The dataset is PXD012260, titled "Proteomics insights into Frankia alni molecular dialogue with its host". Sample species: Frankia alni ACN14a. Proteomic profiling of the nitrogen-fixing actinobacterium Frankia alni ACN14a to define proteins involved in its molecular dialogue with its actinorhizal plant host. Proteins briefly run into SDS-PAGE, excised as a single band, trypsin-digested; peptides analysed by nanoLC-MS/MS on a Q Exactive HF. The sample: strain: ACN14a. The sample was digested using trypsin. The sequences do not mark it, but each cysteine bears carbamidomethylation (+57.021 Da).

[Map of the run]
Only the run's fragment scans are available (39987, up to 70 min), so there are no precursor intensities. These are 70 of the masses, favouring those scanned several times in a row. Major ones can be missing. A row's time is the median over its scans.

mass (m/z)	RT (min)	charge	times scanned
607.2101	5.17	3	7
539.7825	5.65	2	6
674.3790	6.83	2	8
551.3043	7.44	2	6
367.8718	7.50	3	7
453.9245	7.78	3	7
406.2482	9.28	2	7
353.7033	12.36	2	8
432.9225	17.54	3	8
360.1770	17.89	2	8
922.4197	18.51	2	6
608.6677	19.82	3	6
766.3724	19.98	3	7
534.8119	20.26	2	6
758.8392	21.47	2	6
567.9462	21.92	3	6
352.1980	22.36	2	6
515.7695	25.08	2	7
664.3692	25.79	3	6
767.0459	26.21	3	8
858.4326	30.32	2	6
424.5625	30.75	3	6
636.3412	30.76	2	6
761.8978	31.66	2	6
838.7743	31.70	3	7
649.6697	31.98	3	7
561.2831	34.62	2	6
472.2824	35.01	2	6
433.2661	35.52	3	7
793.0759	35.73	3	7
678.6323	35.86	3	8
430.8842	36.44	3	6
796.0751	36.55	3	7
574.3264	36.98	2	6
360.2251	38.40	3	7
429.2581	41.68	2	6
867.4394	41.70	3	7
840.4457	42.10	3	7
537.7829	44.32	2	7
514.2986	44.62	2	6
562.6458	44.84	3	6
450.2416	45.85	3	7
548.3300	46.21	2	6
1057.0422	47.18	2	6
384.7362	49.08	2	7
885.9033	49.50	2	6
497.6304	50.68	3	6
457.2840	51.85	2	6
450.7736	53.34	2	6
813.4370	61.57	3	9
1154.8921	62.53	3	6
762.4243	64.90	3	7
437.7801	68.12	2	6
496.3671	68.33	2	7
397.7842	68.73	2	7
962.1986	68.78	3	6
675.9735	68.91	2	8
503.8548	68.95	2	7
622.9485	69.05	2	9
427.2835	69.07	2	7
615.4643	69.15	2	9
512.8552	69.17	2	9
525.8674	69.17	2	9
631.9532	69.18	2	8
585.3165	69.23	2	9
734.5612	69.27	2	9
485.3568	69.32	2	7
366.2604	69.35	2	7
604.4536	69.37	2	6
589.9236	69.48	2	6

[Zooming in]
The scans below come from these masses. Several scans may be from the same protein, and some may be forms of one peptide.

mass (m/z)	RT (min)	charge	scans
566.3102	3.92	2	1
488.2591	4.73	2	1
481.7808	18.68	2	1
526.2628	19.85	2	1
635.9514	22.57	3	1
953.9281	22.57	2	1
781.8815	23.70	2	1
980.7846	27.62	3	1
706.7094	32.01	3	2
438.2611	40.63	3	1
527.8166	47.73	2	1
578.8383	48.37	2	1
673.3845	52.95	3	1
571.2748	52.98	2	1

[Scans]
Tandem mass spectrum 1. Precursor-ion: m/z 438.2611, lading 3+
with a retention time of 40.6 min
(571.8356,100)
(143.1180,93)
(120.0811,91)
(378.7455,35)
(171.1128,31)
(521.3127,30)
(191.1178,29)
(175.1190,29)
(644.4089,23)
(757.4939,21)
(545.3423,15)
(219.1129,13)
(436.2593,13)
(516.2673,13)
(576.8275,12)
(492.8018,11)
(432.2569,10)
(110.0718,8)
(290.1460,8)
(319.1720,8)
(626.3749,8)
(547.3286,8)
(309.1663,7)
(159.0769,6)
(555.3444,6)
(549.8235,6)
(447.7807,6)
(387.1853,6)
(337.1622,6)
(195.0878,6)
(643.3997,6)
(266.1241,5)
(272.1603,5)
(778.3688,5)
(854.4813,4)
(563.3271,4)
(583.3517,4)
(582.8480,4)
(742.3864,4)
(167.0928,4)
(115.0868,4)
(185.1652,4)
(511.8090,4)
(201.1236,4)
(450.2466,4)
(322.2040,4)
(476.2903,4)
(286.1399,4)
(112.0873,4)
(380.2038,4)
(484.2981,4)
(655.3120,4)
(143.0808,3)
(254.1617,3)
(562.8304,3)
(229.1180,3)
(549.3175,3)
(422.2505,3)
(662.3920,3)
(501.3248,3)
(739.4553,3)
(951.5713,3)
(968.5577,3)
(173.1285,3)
Best candidate: AVTGLDLAAAVRR - confident, 99%
Source protein: DUF1015 domain-containing protein (FRAAL5189, Q0RFB7)
Peak identities: imm(R-NH3) = 112.0873; internal-AA-CO = 115.0868; internal-AA = 143.0808; a2 = 143.1180; internal-TG = 159.0769; b2 = 171.1128; internal-VT-CO = 173.1285; y1 = 175.1190; internal-VT = 201.1236; internal-LD = 229.1180; b3 = 272.1603; internal-GLD = 286.1399; y6^2 = 322.2040; y7^2 = 378.7455; internal-TGLD = 387.1853; precursor-H2O^3 = 432.2569; y8^2 = 436.2593; y4-NH3 = 484.2981; y9^2 = 492.8018; y4 = 501.3248; y10^2 = 521.3127; y11-H2O^2 = 562.8304; y11-NH3^2 = 563.3271; y11^2 = 571.8356; y6-NH3 = 626.3749; y6 = 643.3997; y7-NH3 = 739.4553; y8-NH3 = 854.4813
Looks chimeric with: FAAAGHLVLIGSR (3+, m/z 437.92): b2 = 219.1129; y3 = 319.1720; y5 = 545.3423; y6 = 644.4089; y7 = 757.4939; y9 = 951.5713

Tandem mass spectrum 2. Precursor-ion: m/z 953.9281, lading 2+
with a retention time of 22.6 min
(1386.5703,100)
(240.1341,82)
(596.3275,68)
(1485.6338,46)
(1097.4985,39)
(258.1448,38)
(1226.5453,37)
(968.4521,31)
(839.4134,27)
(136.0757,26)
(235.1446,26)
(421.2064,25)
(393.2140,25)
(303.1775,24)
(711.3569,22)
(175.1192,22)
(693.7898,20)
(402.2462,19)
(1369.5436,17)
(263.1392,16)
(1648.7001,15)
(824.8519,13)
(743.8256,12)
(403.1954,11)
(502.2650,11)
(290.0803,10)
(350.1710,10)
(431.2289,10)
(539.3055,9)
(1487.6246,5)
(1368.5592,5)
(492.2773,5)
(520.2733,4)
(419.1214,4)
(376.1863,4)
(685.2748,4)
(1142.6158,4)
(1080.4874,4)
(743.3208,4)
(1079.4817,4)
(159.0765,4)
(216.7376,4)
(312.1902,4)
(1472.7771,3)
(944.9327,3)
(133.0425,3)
Best candidate: ASVYVCEEEQDGHVQR picked at isotope +1 - confident, 99%
Source protein: DUF1015 domain-containing protein (FRAAL5189, Q0RFB7)
Peak identities: imm(C(cam)) = 133.0425; imm(Y) = 136.0757; b2 = 159.0765; y1 = 175.1192; internal-VY-CO = 235.1446; b3-H2O = 240.1341; b3 = 258.1448; internal-VY = 263.1392; internal-CE = 290.0803; y2 = 303.1775; internal-SVY = 350.1710; a4 = 393.2140; y3 = 402.2462; b4-H2O = 403.1954; internal-CEE = 419.1214; b4 = 421.2064; b5-H2O = 502.2650; b5 = 520.2733; y4 = 539.3055; y5 = 596.3275; y11-NH3^2 = 685.2748; y11^2 = 693.7898; y6 = 711.3569; y12^2 = 743.3208; y12^2 13C = 743.8256; y13^2 = 824.8519; y7 = 839.4134; y8 = 968.4521; y9-H2O = 1079.4817; y9-H2O 13C = 1080.4874; y9 = 1097.4985; y10 = 1226.5453; y11-H2O = 1368.5592; y11-NH3 = 1369.5436; y11 = 1386.5703; y12 = 1485.6338; y13 = 1648.7001

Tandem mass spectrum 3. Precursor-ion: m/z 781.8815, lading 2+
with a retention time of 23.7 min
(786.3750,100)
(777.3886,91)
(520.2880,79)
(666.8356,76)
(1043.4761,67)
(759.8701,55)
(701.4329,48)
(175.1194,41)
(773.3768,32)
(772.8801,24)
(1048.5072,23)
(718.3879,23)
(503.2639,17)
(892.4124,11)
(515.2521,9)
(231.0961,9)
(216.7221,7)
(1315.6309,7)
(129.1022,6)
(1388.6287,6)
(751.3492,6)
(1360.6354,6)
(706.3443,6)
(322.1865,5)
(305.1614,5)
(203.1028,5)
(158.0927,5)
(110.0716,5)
Best candidate: TEAGRGVDAGEPTFR - confident, 99%
Source protein: Uncharacterized protein (FRAAL6782, Q0RAY5)
Peak identities: y1-NH3 = 158.0927; y1 = 175.1194; a2 = 203.1028; b2 = 231.0961; y2-NH3 = 305.1614; y2 = 322.1865; y4-NH3 = 503.2639; b5 = 515.2521; y4 = 520.2880; y13^2 = 666.8356; y6 = 706.3443; precursor-H2O^2 = 772.8801; precursor-NH3^2 = 773.3768; y7 = 777.3886; b8 = 786.3750; y8 = 892.4124; b11 = 1043.4761; y10 = 1048.5072; y13-NH3 = 1315.6309; b14 = 1388.6287

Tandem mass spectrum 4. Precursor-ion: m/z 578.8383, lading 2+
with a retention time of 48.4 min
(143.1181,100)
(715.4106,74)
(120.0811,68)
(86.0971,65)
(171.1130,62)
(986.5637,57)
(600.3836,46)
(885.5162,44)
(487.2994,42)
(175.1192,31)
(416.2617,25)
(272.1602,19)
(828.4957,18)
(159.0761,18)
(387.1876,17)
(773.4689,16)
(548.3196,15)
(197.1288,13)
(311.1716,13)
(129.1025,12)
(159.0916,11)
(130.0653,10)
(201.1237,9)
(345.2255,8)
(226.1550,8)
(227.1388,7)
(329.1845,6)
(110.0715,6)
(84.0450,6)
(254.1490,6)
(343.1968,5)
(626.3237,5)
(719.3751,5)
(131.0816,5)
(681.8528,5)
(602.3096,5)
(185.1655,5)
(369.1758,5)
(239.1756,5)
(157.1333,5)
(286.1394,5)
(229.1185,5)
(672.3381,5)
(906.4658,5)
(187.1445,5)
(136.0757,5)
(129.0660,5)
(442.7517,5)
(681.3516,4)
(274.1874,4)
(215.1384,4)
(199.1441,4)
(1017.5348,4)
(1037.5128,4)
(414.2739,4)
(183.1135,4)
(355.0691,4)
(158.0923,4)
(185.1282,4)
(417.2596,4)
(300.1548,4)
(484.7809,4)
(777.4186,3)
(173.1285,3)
Against scan 1, the neutral mass is about 156.10 Da lighter. Shared peaks include that scan's b2, b3 and y1. Moved by the same mass: that scan's y4 to 345.2255 (y3 here), y6 to 487.2994 (y5 here).
Best candidate: AVTGLDLAAAVR - confident, 99%
Source protein: DUF1015 domain-containing protein (FRAAL5189, Q0RFB7)
Peak identities: imm(L/I) = 86.0971; internal-TG-CO = 131.0816; a2 = 143.1181; internal-LA-CO = 157.1333; y1-NH3 = 158.0923; internal-TG = 159.0761; b2 = 171.1130; internal-VT-CO = 173.1285; y1 = 175.1192; internal-VT-H2O = 183.1135; internal-LA = 185.1282; internal-VT = 201.1237; internal-LD = 229.1185; b3-H2O = 254.1490; b3 = 272.1602; y2 = 274.1874; internal-GLD = 286.1394; b4-H2O = 311.1716; b4 = 329.1845; y3 = 345.2255; y4 = 416.2617; y10-H2O^2 = 484.7809; y5 = 487.2994; y6 = 600.3836; y7 = 715.4106; y8 = 828.4957; y9 = 885.5162; y10 = 986.5637
Looks chimeric with: EGISVTLMEKETFPR (3+, m/z 579.63): b3 = 300.1548; b4 = 387.1876; y7 = 906.4658; y8 = 1037.5128

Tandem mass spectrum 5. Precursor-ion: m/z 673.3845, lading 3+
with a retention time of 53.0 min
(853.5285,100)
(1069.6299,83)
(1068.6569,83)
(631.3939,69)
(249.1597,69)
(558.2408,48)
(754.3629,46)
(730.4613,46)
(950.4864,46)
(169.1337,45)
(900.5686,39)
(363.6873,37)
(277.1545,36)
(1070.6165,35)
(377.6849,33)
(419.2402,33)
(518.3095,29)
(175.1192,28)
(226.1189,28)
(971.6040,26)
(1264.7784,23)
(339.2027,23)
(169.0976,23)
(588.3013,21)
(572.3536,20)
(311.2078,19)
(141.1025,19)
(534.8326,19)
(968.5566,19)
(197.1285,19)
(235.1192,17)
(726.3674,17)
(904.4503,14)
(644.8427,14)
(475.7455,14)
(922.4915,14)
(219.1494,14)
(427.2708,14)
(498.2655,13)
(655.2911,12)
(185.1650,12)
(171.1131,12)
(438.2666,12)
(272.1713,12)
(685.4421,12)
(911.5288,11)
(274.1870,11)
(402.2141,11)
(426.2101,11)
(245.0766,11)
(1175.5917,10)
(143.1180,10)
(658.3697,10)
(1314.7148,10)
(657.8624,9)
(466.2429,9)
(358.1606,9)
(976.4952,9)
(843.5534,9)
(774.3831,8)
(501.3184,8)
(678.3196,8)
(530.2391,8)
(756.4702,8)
Best candidate: PHADHPVPVPAGLVLVPFR - confident, 99%
Source protein: DUF1015 domain-containing protein (FRAAL5189, Q0RFB7)
Peak identities: internal-PA-CO = 141.1025; internal-GL-CO = 143.1180; internal-PA = 169.0976; internal-PV-CO = 169.1337; internal-GL = 171.1131; y1 = 175.1192; internal-PV = 197.1285; internal-PAG = 226.1189; b2 = 235.1192; internal-PAGL = 339.2027; b7^2 = 377.6849; y3-NH3 = 402.2141; y3 = 419.2402; b8^2 = 426.2101; b9^2 = 475.7455; y4 = 518.3095; y10^2 = 534.8326; b5 = 558.2408; b12^2 = 588.3013; y5 = 631.3939; b13^2 = 644.8427; b6 = 655.2911; a7 = 726.3674; y6 = 730.4613; b7 = 754.3629; y7 = 843.5534; y8 = 900.5686; a9 = 922.4915; b9 = 950.4864; y9 = 971.6040; y10 = 1068.6569; b12 = 1175.5917; y12 = 1264.7784

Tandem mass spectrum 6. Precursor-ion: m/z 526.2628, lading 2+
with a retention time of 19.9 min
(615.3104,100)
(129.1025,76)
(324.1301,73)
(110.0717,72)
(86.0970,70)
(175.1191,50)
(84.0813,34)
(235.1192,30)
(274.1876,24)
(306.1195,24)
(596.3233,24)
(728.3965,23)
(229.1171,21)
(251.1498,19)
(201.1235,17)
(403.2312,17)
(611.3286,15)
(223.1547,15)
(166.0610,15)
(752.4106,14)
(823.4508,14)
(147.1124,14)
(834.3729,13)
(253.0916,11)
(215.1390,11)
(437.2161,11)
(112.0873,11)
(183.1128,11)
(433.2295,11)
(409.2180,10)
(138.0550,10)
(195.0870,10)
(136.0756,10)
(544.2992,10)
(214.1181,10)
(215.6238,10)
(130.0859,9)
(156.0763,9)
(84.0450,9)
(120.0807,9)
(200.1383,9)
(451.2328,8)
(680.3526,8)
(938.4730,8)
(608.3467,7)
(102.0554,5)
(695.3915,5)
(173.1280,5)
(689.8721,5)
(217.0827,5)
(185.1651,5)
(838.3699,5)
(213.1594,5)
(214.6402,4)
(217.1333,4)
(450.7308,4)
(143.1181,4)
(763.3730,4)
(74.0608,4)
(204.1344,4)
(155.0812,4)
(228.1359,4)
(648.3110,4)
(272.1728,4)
Best candidate: ADHLPDEVR - confident, 99%
Source protein: Cyclohex-1-ene-1-carboxylate:CoA ligase (FRAAL3497, Q0RK20)
Peak identities: imm(E-H2O) = 84.0450; imm(L/I) = 86.0970; imm(E) = 102.0554; imm(H) = 110.0717; imm(R-NH3) = 112.0873; y1 = 175.1191; internal-EV-CO = 201.1235; internal-HL-CO = 223.1547; internal-EV = 229.1171; internal-HL = 251.1498; internal-DH = 253.0916; y2 = 274.1876; b3-H2O = 306.1195; b3 = 324.1301; y3 = 403.2312; a4 = 409.2180; y7^2 = 433.2295; b4 = 437.2161; y5 = 615.3104; y6 = 728.3965

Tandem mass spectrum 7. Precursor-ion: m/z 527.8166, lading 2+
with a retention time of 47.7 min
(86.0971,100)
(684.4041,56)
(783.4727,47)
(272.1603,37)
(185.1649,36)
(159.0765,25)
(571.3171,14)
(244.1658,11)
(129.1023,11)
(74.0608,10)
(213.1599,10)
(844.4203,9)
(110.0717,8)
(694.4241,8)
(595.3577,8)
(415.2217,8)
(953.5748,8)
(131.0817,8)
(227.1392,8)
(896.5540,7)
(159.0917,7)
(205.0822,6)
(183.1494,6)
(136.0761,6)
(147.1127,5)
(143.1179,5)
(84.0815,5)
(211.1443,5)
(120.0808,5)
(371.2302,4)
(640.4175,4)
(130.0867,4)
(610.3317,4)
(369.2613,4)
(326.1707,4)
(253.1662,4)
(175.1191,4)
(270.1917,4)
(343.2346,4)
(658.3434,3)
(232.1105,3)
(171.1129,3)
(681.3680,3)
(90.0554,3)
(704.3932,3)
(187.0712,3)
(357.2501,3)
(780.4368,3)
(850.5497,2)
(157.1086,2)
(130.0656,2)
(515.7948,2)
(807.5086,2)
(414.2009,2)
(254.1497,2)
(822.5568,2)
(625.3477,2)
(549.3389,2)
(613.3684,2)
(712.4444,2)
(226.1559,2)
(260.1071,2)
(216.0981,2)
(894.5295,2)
Best candidate: TGLVLRPLDA - confident, 99%
Source protein: DUF1015 domain-containing protein (FRAAL5189, Q0RFB7)
Peak identities: a1 = 74.0608; imm(L/I) = 86.0971; y1 = 90.0554; a2 = 131.0817; internal-GL-CO = 143.1179; b2 = 159.0765; internal-GL = 171.1129; internal-PL-CO = 183.1494; internal-LV-CO = 185.1649; y2-H2O = 187.0712; y2 = 205.0822; internal-PL = 211.1443; internal-LV = 213.1599; a3 = 244.1658; b3-H2O = 254.1497; internal-LR = 270.1917; b3 = 272.1603; internal-PLD = 326.1707; a4 = 343.2346; internal-VLR = 369.2613; b4 = 371.2302; y4 = 415.2217; y5 = 571.3171; b6 = 640.4175; y6 = 684.4041; y7 = 783.4727; a8 = 822.5568; b8 = 850.5497; y8 = 896.5540; y9 = 953.5748

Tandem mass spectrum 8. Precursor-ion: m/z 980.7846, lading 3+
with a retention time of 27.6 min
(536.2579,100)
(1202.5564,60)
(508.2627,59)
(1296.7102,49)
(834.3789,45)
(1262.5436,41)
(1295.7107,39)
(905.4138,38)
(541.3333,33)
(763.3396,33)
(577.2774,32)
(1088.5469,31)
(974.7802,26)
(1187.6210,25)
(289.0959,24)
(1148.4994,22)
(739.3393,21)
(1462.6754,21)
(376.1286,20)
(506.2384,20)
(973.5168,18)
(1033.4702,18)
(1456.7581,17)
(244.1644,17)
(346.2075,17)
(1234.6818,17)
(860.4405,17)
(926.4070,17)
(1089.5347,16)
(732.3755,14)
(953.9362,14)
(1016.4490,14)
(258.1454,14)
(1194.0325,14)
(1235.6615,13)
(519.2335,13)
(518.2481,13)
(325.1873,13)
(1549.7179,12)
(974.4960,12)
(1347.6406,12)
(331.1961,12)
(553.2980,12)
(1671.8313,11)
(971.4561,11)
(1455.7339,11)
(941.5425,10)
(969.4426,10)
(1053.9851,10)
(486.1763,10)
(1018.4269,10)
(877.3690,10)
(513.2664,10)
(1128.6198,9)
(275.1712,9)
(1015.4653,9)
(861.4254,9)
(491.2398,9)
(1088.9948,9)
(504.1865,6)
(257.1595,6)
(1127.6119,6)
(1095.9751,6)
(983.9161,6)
Best candidate: no confident match

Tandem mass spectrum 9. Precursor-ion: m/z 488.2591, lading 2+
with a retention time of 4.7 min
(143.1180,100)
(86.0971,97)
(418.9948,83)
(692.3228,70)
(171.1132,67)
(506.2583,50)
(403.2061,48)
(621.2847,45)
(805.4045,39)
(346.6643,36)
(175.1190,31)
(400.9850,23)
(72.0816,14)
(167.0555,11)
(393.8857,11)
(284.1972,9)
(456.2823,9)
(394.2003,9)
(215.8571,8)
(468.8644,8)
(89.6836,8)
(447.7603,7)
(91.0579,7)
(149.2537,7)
Best candidate: AVIADGHHR - confident, 99%
Source protein: DUF1015 domain-containing protein (FRAAL5189, Q0RFB7)
Peak identities: imm(V) = 72.0816; imm(L/I) = 86.0971; a2 = 143.1180; b2 = 171.1132; y1 = 175.1190; b3 = 284.1972; y6^2 = 346.6643; y7-H2O^2 = 394.2003; y7^2 = 403.2061; y4 = 506.2583; y5 = 621.2847; y6 = 692.3228; y7 = 805.4045

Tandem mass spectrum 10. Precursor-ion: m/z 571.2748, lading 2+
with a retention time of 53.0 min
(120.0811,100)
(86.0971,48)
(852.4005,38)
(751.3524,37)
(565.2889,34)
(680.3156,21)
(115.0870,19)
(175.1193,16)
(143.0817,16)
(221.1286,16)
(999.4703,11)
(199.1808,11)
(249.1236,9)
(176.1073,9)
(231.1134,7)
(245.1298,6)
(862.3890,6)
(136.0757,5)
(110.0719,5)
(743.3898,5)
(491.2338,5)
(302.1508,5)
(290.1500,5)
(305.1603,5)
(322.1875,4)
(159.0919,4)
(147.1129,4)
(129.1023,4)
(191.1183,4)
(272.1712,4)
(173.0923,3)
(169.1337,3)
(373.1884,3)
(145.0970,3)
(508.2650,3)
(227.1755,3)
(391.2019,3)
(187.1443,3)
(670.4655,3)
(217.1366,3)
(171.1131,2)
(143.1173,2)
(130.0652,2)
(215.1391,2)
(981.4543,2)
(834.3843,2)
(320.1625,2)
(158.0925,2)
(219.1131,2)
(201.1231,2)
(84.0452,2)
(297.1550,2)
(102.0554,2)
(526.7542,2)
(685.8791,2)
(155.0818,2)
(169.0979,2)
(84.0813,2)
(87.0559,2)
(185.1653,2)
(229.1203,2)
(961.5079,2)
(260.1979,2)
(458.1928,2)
Best candidate: AAFTADGWFR - confident, 99%
Source protein: Cyclohex-1-ene-1-carboxylate:CoA ligase (FRAAL3497, Q0RK20)
Peak identities: a2 = 115.0870; imm(F) = 120.0811; b2 = 143.0817; internal-TA-CO = 145.0970; internal-TA-H2O = 155.0818; y1-NH3 = 158.0925; imm(W) = 159.0919; internal-TA = 173.0923; y1 = 175.1193; internal-AF-CO = 191.1183; internal-AF = 219.1131; internal-FT-CO = 221.1286; internal-FT-H2O = 231.1134; internal-FT = 249.1236; b3 = 290.1500; internal-AFT-H2O = 302.1508; y2-NH3 = 305.1603; internal-AFT = 320.1625; y2 = 322.1875; b4-H2O = 373.1884; b4 = 391.2019; y3 = 508.2650; y9-H2O^2 = 526.7542; y4 = 565.2889; y5 = 680.3156; y6 = 751.3524; y7-H2O = 834.3843; y7 = 852.4005; y8-H2O = 981.4543; y8 = 999.4703

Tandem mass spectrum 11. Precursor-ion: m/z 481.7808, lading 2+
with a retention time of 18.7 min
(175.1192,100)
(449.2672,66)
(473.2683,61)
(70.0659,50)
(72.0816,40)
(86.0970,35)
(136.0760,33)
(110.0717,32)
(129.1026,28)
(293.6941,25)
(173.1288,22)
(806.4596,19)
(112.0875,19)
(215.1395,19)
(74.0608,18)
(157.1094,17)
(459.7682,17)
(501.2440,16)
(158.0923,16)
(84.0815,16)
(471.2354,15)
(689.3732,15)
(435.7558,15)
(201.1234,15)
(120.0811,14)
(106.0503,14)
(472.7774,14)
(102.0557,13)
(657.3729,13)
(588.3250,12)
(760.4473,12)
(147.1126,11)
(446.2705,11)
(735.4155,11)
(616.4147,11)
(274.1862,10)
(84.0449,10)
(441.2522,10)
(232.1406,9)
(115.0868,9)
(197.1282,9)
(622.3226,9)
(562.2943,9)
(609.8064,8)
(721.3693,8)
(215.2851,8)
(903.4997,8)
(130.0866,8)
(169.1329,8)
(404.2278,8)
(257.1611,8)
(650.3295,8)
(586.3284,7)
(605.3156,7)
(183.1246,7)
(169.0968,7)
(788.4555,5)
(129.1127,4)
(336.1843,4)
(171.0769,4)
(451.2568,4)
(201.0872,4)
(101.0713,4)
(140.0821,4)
Best candidate: RAAAAFTVR - confident, 99%
Source protein: DUF1015 domain-containing protein (FRAAL5189, Q0RFB7)
Peak identities: imm(V) = 72.0816; imm(T) = 74.0608; imm(R-NH3) = 112.0875; imm(F) = 120.0811; a1 = 129.1127; y1-H2O = 157.1094; y1-NH3 = 158.0923; y1 = 175.1192; y2-NH3 = 257.1611; y2 = 274.1862; b7-H2O^2 = 336.1843; b5 = 441.2522; precursor-H2O^2 = 472.7774; precursor-NH3^2 = 473.2683; b6 = 588.3250; b7 = 689.3732; y7 = 735.4155; a8 = 760.4473; b8 = 788.4555; y8 = 806.4596

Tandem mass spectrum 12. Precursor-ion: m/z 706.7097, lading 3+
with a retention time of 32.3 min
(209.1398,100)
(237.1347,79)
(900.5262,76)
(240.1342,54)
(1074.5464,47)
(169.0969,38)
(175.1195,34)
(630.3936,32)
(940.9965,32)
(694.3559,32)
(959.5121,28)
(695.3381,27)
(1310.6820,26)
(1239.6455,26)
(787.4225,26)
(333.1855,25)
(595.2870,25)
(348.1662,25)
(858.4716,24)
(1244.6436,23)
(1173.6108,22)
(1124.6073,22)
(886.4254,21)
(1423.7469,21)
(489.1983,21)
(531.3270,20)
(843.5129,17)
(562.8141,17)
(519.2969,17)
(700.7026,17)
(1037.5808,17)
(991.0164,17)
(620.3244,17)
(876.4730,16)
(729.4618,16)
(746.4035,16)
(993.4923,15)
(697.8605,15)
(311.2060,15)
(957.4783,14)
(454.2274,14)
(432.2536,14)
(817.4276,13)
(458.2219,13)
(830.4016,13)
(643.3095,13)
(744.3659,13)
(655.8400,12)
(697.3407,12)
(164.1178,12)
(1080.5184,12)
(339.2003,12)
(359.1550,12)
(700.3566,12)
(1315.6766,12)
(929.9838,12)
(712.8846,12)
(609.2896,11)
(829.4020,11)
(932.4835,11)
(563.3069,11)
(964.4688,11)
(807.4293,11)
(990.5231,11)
Best candidate: none found
Part of the spectrum fits: HVETQVLADSHGNVVVVGTR (3+, m/z 706.38): y1 = 175.1195; b2 = 237.1347; y3 = 333.1855; y4 = 432.2536; y5 = 531.3270; b5 = 595.2870; y6 = 630.3936; b6 = 694.3559; y7 = 729.4618; y9 = 900.5262; y10 = 1037.5808; y12 = 1239.6455; y13 = 1310.6820

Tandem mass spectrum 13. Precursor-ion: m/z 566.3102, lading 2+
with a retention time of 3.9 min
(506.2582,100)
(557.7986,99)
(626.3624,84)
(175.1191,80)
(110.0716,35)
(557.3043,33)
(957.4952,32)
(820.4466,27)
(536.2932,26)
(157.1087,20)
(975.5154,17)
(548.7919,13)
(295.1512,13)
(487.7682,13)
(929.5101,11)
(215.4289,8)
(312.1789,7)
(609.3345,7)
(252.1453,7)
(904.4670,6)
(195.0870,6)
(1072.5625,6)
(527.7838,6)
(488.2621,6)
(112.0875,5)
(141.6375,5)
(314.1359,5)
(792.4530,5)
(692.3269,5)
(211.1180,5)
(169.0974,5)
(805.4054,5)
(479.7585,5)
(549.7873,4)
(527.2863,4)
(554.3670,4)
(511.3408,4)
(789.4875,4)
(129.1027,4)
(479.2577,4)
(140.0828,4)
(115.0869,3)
Against scan 9, this peptide measures about 156.10 Da heavier. Recurring here: that scan's y1, y4, y6 and y7.
Best candidate: RAVIADGHHR - confident, 99%
Source protein: DUF1015 domain-containing protein (FRAAL5189, Q0RFB7)
Peak identities: imm(H) = 110.0716; imm(R-NH3) = 112.0875; y1-H2O = 157.1087; y1 = 175.1191; internal-GH = 195.0870; b2-NH3 = 211.1180; y2-NH3 = 295.1512; y2 = 312.1789; b9^2 = 479.2577; y9^2 = 488.2621; y4 = 506.2582; b5 = 511.3408; precursor-H2O^2 = 557.3043; precursor-NH3^2 = 557.7986; b6-NH3 = 609.3345; b6 = 626.3624; y6 = 692.3269; a8 = 792.4530; y7 = 805.4054; b8 = 820.4466; y8 = 904.4670; a9 = 929.5101; b9 = 957.4952; y9 = 975.5154

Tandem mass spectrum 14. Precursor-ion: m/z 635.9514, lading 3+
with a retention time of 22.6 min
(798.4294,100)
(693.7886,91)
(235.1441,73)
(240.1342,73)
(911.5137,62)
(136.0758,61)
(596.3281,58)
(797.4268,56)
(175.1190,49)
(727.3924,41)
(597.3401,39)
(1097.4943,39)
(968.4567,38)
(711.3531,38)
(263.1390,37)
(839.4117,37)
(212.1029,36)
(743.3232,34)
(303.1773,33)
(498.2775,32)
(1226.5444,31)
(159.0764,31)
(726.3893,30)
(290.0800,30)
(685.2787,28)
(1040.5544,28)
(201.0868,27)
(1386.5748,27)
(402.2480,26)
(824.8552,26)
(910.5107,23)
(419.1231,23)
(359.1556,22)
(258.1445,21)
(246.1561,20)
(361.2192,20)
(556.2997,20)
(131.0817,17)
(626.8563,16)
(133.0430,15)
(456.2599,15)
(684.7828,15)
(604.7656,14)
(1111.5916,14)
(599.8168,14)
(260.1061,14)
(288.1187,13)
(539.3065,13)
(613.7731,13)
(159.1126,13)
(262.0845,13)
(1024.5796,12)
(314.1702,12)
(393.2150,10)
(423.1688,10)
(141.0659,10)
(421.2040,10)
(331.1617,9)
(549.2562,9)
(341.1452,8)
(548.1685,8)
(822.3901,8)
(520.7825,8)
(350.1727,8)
Best candidate: ASVYVCEEEQDGHVQR - confident, 99%
Source protein: DUF1015 domain-containing protein (FRAAL5189, Q0RFB7)
Peak identities: a2 = 131.0817; imm(C(cam)) = 133.0430; imm(Y) = 136.0758; b2-H2O = 141.0659; b2 = 159.0764; y1 = 175.1190; internal-VY-CO = 235.1441; b3-H2O = 240.1342; b3 = 258.1445; internal-VC = 260.1061; internal-CE-CO = 262.0845; internal-VY = 263.1390; internal-CE = 290.0800; y2 = 303.1773; internal-SVY = 350.1727; a4 = 393.2150; y3 = 402.2480; internal-CEE = 419.1231; b4 = 421.2040; internal-YVC = 423.1688; y4 = 539.3065; internal-CEEE = 548.1685; y9^2 = 549.2562; y5 = 596.3281; y10-H2O^2 = 604.7656; y10^2 = 613.7731; y11-H2O^2 = 684.7828; y11-NH3^2 = 685.2787; y11^2 = 693.7886; y6 = 711.3531; y12^2 = 743.3232; y7-NH3 = 822.3901; y13^2 = 824.8552; y7 = 839.4117; y8 = 968.4567; y9 = 1097.4943; y10 = 1226.5444; y11 = 1386.5748
Looks chimeric with: ASAELAEVHSVR (2+, m/z 634.83): b4 = 359.1556; y3 = 361.2192; y4 = 498.2775; y6 = 726.3893; y7 = 797.4268; y8 = 910.5107

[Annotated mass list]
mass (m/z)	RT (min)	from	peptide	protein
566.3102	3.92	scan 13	RAVIADGHHR	DUF1015 domain-containing protein (Q0RFB7)
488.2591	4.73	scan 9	AVIADGHHR	DUF1015 domain-containing protein (Q0RFB7)
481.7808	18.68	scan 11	RAAAAFTVR	DUF1015 domain-containing protein (Q0RFB7)
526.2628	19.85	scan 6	ADHLPDEVR	Cyclohex-1-ene-1-carboxylate:CoA ligase (Q0RK20)
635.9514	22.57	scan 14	ASVYVCEEEQDGHVQR	DUF1015 domain-containing protein (Q0RFB7)
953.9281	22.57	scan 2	ASVYVCEEEQDGHVQR picked at isotope +1	DUF1015 domain-containing protein (Q0RFB7)
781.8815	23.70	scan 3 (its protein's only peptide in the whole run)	TEAGRGVDAGEPTFR	Uncharacterized protein (Q0RAY5) (rests on one peptide)
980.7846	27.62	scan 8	no label	-
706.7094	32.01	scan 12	no label	-
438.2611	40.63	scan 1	AVTGLDLAAAVRR	DUF1015 domain-containing protein (Q0RFB7)
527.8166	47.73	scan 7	TGLVLRPLDA	DUF1015 domain-containing protein (Q0RFB7)
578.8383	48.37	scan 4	AVTGLDLAAAVR	DUF1015 domain-containing protein (Q0RFB7)
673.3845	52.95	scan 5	PHADHPVPVPAGLVLVPFR	DUF1015 domain-containing protein (Q0RFB7)
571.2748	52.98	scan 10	AAFTADGWFR	Cyclohex-1-ene-1-carboxylate:CoA ligase (Q0RK20)

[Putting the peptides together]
- Scans 1, 2, 4, 5, 7, 9, 11, 13 and 14: 8 peptides of DUF1015 domain-containing protein (FRAAL5189, Q0RFB7). These scans cover residues 5-23, 93-108, 208-217, 261-281 and 461-470 of its 470 residues.
- Scans 6 and 10: 2 peptides of Cyclohex-1-ene-1-carboxylate:CoA ligase (FRAAL3497, Q0RK20). These scans cover residues 201-209 and 426-435 of its 561 residues.